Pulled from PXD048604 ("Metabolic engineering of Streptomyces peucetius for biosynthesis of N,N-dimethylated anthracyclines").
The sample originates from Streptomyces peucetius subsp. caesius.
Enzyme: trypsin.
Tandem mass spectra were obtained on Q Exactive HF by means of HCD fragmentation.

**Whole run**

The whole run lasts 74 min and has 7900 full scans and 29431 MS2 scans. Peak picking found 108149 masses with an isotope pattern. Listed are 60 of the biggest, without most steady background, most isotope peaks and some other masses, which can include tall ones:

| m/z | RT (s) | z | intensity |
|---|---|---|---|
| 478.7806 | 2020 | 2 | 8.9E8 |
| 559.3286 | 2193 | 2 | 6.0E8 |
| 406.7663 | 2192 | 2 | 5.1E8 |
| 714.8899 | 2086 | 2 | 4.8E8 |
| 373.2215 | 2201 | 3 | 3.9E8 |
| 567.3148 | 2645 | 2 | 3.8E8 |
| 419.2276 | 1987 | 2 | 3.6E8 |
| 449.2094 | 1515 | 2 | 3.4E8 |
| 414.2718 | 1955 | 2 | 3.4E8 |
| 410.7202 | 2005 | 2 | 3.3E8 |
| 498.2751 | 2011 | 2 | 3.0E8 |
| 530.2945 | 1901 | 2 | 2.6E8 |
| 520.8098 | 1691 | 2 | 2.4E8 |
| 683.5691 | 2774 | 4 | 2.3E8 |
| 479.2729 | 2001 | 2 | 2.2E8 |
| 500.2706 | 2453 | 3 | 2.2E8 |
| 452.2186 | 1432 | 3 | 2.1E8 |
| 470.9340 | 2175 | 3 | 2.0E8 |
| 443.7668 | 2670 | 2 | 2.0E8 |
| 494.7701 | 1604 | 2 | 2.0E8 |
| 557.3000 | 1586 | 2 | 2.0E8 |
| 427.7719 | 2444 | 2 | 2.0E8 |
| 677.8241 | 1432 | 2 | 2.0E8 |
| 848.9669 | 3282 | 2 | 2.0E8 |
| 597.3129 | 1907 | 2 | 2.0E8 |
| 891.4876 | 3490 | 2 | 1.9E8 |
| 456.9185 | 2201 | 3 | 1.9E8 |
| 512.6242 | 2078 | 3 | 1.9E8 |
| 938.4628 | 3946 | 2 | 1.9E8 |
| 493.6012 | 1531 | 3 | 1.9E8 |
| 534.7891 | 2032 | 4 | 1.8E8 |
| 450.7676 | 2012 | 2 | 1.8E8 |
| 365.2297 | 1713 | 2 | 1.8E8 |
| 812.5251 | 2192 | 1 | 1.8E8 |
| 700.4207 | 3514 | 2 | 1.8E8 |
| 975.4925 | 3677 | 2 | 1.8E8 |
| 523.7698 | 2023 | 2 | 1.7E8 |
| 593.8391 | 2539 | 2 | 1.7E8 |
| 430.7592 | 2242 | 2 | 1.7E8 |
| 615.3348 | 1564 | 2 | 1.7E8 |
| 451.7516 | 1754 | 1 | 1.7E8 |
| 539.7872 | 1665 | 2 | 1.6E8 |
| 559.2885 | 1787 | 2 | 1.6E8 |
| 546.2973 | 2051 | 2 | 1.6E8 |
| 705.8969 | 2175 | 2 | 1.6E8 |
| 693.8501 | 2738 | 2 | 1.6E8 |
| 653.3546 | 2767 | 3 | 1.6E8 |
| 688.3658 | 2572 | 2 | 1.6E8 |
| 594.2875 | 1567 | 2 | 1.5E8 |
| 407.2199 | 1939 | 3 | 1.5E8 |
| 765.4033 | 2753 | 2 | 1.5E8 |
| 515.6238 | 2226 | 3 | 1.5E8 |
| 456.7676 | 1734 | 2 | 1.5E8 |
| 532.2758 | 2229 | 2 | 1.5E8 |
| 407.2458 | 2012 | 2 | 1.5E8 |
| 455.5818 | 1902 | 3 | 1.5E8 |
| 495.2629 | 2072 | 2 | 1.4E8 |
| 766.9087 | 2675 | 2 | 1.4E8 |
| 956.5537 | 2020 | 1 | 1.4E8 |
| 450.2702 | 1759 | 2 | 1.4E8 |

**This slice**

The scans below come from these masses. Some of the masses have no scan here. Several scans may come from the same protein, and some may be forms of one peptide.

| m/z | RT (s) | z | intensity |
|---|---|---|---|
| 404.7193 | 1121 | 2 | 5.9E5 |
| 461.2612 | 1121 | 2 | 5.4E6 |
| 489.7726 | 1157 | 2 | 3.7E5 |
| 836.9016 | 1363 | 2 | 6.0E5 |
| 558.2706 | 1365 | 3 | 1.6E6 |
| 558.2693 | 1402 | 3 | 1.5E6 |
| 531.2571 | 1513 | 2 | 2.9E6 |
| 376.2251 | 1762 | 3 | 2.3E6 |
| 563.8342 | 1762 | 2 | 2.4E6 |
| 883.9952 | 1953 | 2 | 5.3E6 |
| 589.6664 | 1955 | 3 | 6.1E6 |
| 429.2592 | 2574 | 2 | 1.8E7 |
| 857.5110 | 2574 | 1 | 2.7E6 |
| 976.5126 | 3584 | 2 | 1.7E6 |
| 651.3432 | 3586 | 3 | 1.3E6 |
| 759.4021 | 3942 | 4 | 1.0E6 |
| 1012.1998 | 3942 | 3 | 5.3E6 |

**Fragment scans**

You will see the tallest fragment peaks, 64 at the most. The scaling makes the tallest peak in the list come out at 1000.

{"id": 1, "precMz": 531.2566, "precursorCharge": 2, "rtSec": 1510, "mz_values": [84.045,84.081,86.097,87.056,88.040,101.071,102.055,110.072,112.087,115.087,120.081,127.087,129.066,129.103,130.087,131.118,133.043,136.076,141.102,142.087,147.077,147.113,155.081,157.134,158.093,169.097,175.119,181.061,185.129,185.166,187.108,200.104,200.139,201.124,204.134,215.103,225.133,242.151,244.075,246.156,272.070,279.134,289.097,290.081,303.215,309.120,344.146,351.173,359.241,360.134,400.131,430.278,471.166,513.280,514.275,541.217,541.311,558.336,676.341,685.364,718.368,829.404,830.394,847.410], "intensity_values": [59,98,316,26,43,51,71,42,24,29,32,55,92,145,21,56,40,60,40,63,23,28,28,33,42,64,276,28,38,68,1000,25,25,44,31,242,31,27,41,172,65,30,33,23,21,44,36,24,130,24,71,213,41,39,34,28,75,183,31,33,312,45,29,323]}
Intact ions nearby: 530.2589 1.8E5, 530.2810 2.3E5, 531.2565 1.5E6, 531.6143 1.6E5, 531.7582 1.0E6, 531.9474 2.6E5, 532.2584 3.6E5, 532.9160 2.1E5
Fragment matches:
175.119,y1
246.156,y2
359.241,y3
430.278,y4
558.336,y5
718.368,y6
847.410,y7
215.103,b2
344.146,b3
158.093,y1-NH3
541.311,y5-NH3
351.173,y6-NH3++
829.404,y7-H2O
88.040,a1
187.108,a2
157.134,int(AL-CO)
185.129,int(AL)
200.104,int(QA)
272.070,int(EC[+57.0215]-H2O)
289.097,int(C[+57.0215]Q)
290.081,int(EC[+57.0215])
360.134,int(C[+57.0215]QA)
84.045,imm E-H2O
86.097,imm L/I
101.071,imm Q
102.055,imm E
112.087,imm R-NH3
133.043,imm C(cam)
Potential peptides:
1) DVEC[+57.0215]QALAR (prob. 0.99)
Protein: Formyltetrahydrofolate deformylase (purU, A0ABY6IAB0)

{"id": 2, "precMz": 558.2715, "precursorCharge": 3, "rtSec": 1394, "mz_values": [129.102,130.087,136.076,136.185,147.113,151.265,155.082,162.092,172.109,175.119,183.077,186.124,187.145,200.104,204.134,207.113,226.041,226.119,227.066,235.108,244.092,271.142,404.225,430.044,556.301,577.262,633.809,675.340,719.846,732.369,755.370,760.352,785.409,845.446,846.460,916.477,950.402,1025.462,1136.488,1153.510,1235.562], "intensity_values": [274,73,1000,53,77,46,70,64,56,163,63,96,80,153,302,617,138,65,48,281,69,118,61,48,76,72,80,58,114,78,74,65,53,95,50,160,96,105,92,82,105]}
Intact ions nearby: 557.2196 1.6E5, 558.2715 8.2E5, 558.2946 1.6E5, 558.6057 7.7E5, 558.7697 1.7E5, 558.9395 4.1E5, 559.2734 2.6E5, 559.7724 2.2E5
Fragment matches:
147.113,y1
204.134,y2
1025.462,y9
1153.510,y10
577.262,y10++
633.809,y11++
719.846,y13++
755.370,y14++
235.108,b2
129.102,y1-H2O
130.087,y1-NH3
186.124,y2-H2O
1136.488,y10-NH3
207.113,a2
136.076,imm Y
Potential peptides:
1) YAATIQSQRGDYN[+0.9840]GK (prob. 0.98)
Protein: Transcriptional regulator BldD (bldD, A0ABY6I274)

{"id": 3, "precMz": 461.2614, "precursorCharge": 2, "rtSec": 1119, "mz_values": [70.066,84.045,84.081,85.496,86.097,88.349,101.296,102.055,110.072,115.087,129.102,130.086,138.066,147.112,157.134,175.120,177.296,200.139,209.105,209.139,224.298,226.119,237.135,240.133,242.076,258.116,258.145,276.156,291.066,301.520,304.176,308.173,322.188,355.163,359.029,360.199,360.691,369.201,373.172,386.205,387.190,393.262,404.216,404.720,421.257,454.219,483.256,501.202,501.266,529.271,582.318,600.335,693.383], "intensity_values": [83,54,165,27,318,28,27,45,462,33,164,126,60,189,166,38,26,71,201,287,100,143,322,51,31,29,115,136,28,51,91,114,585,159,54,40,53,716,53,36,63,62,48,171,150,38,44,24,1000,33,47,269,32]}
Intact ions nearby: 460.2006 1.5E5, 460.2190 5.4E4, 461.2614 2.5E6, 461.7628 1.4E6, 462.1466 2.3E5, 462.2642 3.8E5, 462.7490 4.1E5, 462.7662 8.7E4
Fragment matches:
147.112,y1
276.156,y2
404.216,y3
501.266,y4
600.335,y5
369.201,y6++
404.720,y7++
322.188,b3
421.257,b4
129.102,y1-H2O
130.086,y1-NH3
258.145,y2-H2O
386.205,y3-H2O
387.190,y3-NH3
483.256,y4-H2O
582.318,y5-H2O
360.199,y6-H2O++
360.691,y6-NH3++
304.176,b3-H2O
157.134,a2
393.262,a4
209.105,int(AH)
209.139,int(HV-CO)
226.119,int(PQ)
237.135,int(HV)
308.173,int(AHV)
355.163,int(PQE)
70.066,imm P
84.045,imm E-H2O
84.081,imm K-NH3
86.097,imm L/I
102.055,imm E
110.072,imm H
Potential peptides:
1) LAHVPQEK (prob. 0.99)
Protein: Transcriptional regulator BldD (bldD, A0ABY6I274)

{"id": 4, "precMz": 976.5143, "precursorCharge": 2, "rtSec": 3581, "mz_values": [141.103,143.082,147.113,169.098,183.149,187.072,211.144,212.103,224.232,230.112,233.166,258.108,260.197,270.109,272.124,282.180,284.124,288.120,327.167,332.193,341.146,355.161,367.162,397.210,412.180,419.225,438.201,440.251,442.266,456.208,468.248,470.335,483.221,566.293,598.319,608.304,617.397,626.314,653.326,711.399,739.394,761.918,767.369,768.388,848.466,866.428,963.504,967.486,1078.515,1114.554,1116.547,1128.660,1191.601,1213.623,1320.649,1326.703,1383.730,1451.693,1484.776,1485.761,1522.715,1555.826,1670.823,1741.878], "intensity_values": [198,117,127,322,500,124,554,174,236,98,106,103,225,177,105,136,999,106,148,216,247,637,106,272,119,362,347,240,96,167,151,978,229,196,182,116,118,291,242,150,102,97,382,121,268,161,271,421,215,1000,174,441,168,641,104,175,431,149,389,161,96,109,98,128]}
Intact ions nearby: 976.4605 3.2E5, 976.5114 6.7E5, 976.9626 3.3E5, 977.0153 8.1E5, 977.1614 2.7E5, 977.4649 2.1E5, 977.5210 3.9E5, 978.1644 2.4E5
Fragment matches:
147.113,y1
332.193,y3
419.225,y4
566.293,y5
653.326,y6
767.369,y7
967.486,y9
1114.554,y10
1213.623,y11
1326.703,y12
1383.730,y13
1484.776,y14
1555.826,y15
1741.878,y17
211.144,b2
282.180,b3
397.210,b4
468.248,b5
626.314,b7
739.394,b8
608.304,b7-H2O
183.149,a2
440.251,a5
598.319,a7
711.399,a8
141.103,int(PA-CO)
169.098,int(PA)
187.072,int(AD)
212.103,int(ATG-H2O)
230.112,int(ATG)
258.108,int(ADA)
270.109,int(DAT-H2O)
284.124,int(PAD)
288.120,int(DAT)
355.161,int(PADA)
456.208,int(PADAT)
Potential peptides:
1) LPADATGLVFTVNSFSGQK (prob. 0.99)
Protein: TerD family protein (OGH68_08220, A0ABY6I3K0)

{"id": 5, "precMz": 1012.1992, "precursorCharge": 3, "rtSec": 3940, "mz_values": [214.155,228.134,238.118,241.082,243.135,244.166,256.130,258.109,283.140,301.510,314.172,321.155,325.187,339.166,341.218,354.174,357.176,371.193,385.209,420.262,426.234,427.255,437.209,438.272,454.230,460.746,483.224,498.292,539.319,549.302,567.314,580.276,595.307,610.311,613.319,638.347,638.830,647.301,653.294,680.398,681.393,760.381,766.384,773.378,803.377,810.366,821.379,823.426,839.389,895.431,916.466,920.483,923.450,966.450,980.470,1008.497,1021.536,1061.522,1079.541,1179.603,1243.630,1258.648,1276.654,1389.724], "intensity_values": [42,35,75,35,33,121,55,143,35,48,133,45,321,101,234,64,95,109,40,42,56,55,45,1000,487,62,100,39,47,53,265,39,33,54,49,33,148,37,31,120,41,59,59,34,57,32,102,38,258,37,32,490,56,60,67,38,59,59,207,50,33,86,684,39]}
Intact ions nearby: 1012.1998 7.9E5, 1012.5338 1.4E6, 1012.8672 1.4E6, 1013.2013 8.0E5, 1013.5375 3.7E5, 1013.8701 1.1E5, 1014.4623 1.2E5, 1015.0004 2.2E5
Fragment matches:
244.166,y2
341.218,y3
438.272,y4
567.314,y5
638.347,y6
823.426,y9
920.483,y10
460.746,y10++
1021.536,y11
1179.603,y13
1276.654,y14
638.830,y14++
314.172,b3
427.255,b4
498.292,b5
613.319,b6
760.381,b7
923.450,b8
980.470,b9
1079.541,b10
420.262,y4-H2O
549.302,y5-H2O
1258.648,y14-H2O
595.307,b6-H2O
1061.522,b10-H2O
228.134,int(VQ)
238.118,int(PGT-H2O)
243.135,int(EL)
256.130,int(PGT)
258.109,int(QE)
283.140,int(PGGA)
325.187,int(PVQ)
339.166,int(VQE-H2O)
357.176,int(VQE)
371.193,int(QEL)
385.209,int(AELA)
454.230,int(PVQE)
483.224,int(PGGAAE)
680.398,int(PVQELL)
Potential peptides:
1) LAELADFYGVPVQELLPGTTPGGAAEPPPK (prob. 0.99)
Protein: Transcriptional regulator BldD (bldD, A0ABY6I274)

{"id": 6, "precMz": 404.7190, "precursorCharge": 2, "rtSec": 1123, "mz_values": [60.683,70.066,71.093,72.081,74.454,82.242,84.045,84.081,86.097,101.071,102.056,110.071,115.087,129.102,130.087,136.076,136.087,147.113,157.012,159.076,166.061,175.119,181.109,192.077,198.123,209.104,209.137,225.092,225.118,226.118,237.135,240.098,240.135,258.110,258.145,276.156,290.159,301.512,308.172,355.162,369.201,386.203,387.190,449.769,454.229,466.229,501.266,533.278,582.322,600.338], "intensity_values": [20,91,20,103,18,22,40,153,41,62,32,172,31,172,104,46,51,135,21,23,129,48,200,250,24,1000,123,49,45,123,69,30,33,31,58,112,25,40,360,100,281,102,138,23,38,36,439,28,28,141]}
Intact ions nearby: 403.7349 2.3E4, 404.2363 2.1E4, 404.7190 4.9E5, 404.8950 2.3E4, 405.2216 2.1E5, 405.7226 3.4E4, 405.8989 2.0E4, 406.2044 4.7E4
Relative to scan 3, this peptide measures about 113.08 Da lighter. The two peak together, so the shorter may have broken off the longer in the ion source. Recurring here: that scan's y1, y2, y4, y5 and y6++. Shifted by that mass: scan 3's b3 to 209.104 (b2 here), b4 to 308.172 (b3 here).
Fragment matches:
147.113,y1
276.156,y2
501.266,y4
600.338,y5
369.201,y6++
209.104,b2
308.172,b3
533.278,b5
129.102,y1-H2O
130.087,y1-NH3
258.145,y2-H2O
386.203,y3-H2O
387.190,y3-NH3
582.322,y5-H2O
290.159,b3-H2O
181.109,a2
198.123,int(PQ-CO)
226.118,int(PQ)
237.135,int(HV)
240.098,int(QE-H2O)
258.110,int(QE)
355.162,int(PQE)
454.229,int(VPQE)
70.066,imm P
72.081,imm V
84.045,imm E-H2O
84.081,imm K-NH3
101.071,imm Q
102.056,imm E
110.071,imm H
Potential peptides:
1) AHVPQEK (prob. 0.99)
Protein: Transcriptional regulator BldD (bldD, A0ABY6I274)

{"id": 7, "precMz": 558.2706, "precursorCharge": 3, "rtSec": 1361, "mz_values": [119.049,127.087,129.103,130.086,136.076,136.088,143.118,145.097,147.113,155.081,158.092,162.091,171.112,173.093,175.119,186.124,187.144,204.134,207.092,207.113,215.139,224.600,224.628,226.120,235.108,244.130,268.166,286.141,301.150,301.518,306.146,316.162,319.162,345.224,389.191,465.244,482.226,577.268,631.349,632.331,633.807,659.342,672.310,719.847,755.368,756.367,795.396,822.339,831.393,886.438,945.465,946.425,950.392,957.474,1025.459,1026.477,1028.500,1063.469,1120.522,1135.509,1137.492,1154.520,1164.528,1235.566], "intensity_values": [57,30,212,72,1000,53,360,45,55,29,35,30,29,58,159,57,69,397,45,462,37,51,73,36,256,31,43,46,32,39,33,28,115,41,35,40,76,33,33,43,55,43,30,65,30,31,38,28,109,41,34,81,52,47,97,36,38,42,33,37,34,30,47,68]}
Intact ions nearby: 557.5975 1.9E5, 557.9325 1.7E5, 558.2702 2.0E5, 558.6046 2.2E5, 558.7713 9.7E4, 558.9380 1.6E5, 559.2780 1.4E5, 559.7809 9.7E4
The same precursor as scan 2. Shared peaks include that scan's b2, y1, y2, y9, y10++, y11++, y13++ and y14++.
Fragment matches:
147.113,y1
204.134,y2
319.162,y3
482.226,y4
1025.459,y9
577.268,y10++
633.807,y11++
719.847,y13++
755.368,y14++
235.108,b2
306.146,b3
129.103,y1-H2O
130.086,y1-NH3
186.124,y2-H2O
301.150,y3-H2O
1135.509,y10-H2O
207.113,a2
145.097,int(AT-CO)
155.081,int(AT-H2O)
173.093,int(AT)
187.144,int(TI-CO)
215.139,int(TI)
226.120,int(AAT-H2O)
244.130,int(AAT)
136.076,imm Y
Potential peptides:
1) YAATIQSQRGDYN[+0.9840]GK (prob. 0.99)
Protein: Transcriptional regulator BldD (bldD, A0ABY6I274)

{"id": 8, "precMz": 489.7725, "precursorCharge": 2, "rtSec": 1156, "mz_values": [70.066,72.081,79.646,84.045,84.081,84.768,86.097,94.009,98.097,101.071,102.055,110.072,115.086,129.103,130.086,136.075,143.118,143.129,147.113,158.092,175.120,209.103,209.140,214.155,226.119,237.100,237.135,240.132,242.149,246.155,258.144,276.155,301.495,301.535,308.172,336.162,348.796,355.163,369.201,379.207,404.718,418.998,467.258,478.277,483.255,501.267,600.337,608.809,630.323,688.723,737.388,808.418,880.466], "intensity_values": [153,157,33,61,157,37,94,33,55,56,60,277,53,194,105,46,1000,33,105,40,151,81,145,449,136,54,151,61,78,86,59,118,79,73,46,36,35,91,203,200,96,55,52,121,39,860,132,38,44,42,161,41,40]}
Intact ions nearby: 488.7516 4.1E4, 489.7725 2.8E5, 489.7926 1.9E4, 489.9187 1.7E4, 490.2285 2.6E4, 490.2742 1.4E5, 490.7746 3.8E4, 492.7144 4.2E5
Compared with scan 3, this peptide measures about 57.02 Da heavier. Shared peaks include scan 3's y1, y2, y4, y5, y6++ and y7++. Moved by the same mass: scan 3's b3 to 379.207, b4 to 478.277.
Fragment matches:
147.113,y1
276.155,y2
501.267,y4
600.337,y5
737.388,y6
369.201,y6++
808.418,y7
404.718,y7++
242.149,b2
379.207,b3
478.277,b4
129.103,y1-H2O
130.086,y1-NH3
258.144,y2-H2O
483.255,y4-H2O
143.118,a1
214.155,a2
209.103,int(AH)
209.140,int(HV-CO)
226.119,int(PQ)
237.135,int(HV)
308.172,int(AHV)
355.163,int(PQE)
70.066,imm P
72.081,imm V
84.045,imm E-H2O
84.081,imm K-NH3
86.097,imm L/I
101.071,imm Q
102.055,imm E
110.072,imm H
Potential peptides:
1) [+57.0215]-LAHVPQEK (prob. 0.85)
Protein: Transcriptional regulator BldD (bldD, A0ABY6I274)

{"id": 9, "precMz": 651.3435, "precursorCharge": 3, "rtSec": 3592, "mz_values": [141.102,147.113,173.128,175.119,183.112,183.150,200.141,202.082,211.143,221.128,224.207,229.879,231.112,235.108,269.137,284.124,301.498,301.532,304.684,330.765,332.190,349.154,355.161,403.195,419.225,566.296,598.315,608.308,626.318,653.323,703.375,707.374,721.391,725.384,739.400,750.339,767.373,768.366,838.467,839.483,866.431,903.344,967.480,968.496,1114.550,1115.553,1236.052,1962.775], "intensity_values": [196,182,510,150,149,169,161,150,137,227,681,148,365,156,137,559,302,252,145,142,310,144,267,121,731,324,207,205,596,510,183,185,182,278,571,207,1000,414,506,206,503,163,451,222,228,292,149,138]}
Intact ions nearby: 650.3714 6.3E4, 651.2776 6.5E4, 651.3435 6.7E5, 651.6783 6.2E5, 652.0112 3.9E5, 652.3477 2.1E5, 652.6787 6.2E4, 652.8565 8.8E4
The same neutral mass as scan 4, at another charge and at about the same time. Shared peaks include scan 4's y1, y3, y4, y5, y6, y7, y9 and y10.
Fragment matches:
147.113,y1
332.190,y3
419.225,y4
566.296,y5
653.323,y6
767.373,y7
866.431,y8
967.480,y9
1114.550,y10
211.143,b2
626.318,b7
739.400,b8
838.467,b9
750.339,y7-NH3
598.315,y11-H2O++
608.308,b7-H2O
721.391,b8-H2O
183.150,a2
202.082,int(NS)
235.108,int(SF)
284.124,int(PAD)
355.161,int(PADA)
1115.553,y10 isotope
Potential peptides:
1) LPADATGLVFTVNSFSGQK (prob. 0.99)
Protein: TerD family protein (OGH68_08220, A0ABY6I3K0)

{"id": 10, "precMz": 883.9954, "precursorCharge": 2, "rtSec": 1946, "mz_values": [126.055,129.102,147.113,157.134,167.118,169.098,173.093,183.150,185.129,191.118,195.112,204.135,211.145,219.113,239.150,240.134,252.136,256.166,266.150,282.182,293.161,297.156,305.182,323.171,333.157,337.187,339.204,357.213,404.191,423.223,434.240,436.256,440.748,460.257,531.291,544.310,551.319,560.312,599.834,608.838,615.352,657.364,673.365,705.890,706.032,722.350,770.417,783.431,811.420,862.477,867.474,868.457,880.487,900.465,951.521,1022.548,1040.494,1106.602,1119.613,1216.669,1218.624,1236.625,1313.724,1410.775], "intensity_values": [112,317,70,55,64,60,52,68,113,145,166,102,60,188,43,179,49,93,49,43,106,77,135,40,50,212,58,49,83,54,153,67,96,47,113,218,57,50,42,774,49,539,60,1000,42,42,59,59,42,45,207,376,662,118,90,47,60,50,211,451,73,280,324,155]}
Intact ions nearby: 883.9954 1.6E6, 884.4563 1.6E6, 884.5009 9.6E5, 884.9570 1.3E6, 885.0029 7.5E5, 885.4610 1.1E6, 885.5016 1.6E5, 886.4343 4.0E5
Fragment matches:
147.113,y1
204.135,y2
305.182,y3
544.310,y6
615.352,y7
783.431,y9
880.487,y10
440.748,y10++
951.521,y11
1119.613,y13
560.312,y13++
1216.669,y14
608.838,y14++
1313.724,y15
657.364,y15++
1410.775,y16
705.890,y16++
185.129,b2
256.166,b3
357.213,b4
551.319,b6
129.102,y1-H2O
862.477,y10-H2O
599.834,y14-H2O++
167.118,b2-H2O
339.204,b4-H2O
436.256,b5-H2O
157.134,a2
169.098,int(PA)
173.093,int(AT)
195.112,int(PP)
240.134,int(PAA)
266.150,int(PPA)
337.187,int(PPAA)
434.240,int(PPPAA)
460.257,int(PPPPA)
531.291,int(PPPPAA)
Potential peptides:
1) IAATPPPPAAPPAAPAATGK (prob. 0.99)

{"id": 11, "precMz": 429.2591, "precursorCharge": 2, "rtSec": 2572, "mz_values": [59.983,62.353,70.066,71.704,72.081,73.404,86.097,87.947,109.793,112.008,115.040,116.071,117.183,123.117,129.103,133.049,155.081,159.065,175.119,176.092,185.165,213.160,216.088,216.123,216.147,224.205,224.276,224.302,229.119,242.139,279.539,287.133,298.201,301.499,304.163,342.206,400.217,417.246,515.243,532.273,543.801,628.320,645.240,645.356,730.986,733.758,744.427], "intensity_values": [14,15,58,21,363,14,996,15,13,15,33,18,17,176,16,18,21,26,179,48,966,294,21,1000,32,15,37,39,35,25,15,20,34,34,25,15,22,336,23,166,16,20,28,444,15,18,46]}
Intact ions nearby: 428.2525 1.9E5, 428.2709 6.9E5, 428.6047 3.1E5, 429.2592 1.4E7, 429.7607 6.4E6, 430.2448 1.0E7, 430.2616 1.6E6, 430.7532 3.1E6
Fragment matches:
175.119,y1
304.163,y2
417.246,y3
532.273,y4
645.356,y5
744.427,y6
213.160,b2
287.133,y2-NH3
400.217,y3-NH3
515.243,y4-NH3
185.165,a2
229.119,int(LD)
342.206,int(LDL)
72.081,imm V
86.097,imm L/I
Potential peptides:
1) LVLDLER (prob. 0.90)
2) LVIDLER (prob. 0.05)
The sequence fits with Ile and with Leu.
Protein: Transcriptional regulator BldD (bldD, A0ABY6I274)

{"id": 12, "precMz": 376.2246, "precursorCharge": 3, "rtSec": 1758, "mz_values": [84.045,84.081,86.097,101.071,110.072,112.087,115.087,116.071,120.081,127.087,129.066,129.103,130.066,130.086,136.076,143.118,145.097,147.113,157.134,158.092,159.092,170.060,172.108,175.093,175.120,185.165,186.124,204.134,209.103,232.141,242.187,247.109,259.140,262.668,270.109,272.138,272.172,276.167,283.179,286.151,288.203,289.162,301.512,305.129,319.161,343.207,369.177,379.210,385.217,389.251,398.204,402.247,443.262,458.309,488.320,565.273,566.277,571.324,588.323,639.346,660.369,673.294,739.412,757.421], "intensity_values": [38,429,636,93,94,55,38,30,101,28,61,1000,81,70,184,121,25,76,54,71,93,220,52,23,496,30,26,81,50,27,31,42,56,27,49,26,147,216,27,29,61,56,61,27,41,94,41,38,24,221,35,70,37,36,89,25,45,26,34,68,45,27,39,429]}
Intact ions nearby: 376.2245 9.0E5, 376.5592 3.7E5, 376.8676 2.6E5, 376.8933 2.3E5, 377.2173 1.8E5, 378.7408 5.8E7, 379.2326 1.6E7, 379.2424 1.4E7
Fragment matches:
175.120,y1
276.167,y2
389.251,y3
488.320,y4
660.369,y6
757.421,y7
379.210,y7++
443.262,y8++
129.066,b2
639.346,b7
158.092,y1-NH3
259.140,y2-NH3
186.124,y3-H2O++
739.412,y7-H2O
101.071,a2
270.109,int(PGD)
283.179,int(KPG)
369.177,int(PGDV)
398.204,int(KPGD)
84.081,imm K-NH3
86.097,imm L/I
112.087,imm R-NH3
Potential peptides:
1) AGLKPGDVITR (prob. 0.99)

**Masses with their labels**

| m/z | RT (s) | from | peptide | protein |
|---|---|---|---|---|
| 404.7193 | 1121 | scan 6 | AHVPQEK | bldD |
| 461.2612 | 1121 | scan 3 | LAHVPQEK | bldD |
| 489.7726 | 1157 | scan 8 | [+57.0215]-LAHVPQEK | bldD |
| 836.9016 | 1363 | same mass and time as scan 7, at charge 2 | YAATIQSQRGDYN[+0.9840]GK | bldD |
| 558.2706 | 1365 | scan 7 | YAATIQSQRGDYN[+0.9840]GK | bldD |
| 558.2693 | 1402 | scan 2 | YAATIQSQRGDYN[+0.9840]GK | bldD |
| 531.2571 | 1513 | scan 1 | DVEC[+57.0215]QALAR | purU |
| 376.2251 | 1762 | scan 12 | AGLKPGDVITR | - |
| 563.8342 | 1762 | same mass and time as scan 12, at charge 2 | AGLKPGDVITR | - |
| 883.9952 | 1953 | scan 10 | IAATPPPPAAPPAAPAATGK | - |
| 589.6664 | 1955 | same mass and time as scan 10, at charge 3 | IAATPPPPAAPPAAPAATGK | - |
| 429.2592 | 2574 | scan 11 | LVLDLER | bldD |
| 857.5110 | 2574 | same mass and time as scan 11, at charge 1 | LVLDLER | bldD |
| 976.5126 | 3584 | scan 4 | LPADATGLVFTVNSFSGQK | TerD family protein (A0ABY6I3K0) |
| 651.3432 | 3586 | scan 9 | LPADATGLVFTVNSFSGQK | TerD family protein (A0ABY6I3K0) |
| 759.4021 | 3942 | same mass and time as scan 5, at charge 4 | LAELADFYGVPVQELLPGTTPGGAAEPPPK | bldD |
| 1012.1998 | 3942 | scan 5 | LAELADFYGVPVQELLPGTTPGGAAEPPPK | bldD |

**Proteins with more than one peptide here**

- Scans 2, 3, 5, 6, 7, 8 and 11: 5 peptides of Transcriptional regulator BldD (bldD, A0ABY6I274). These scans cover residues 55-99 and 106-120 of its 166 residues.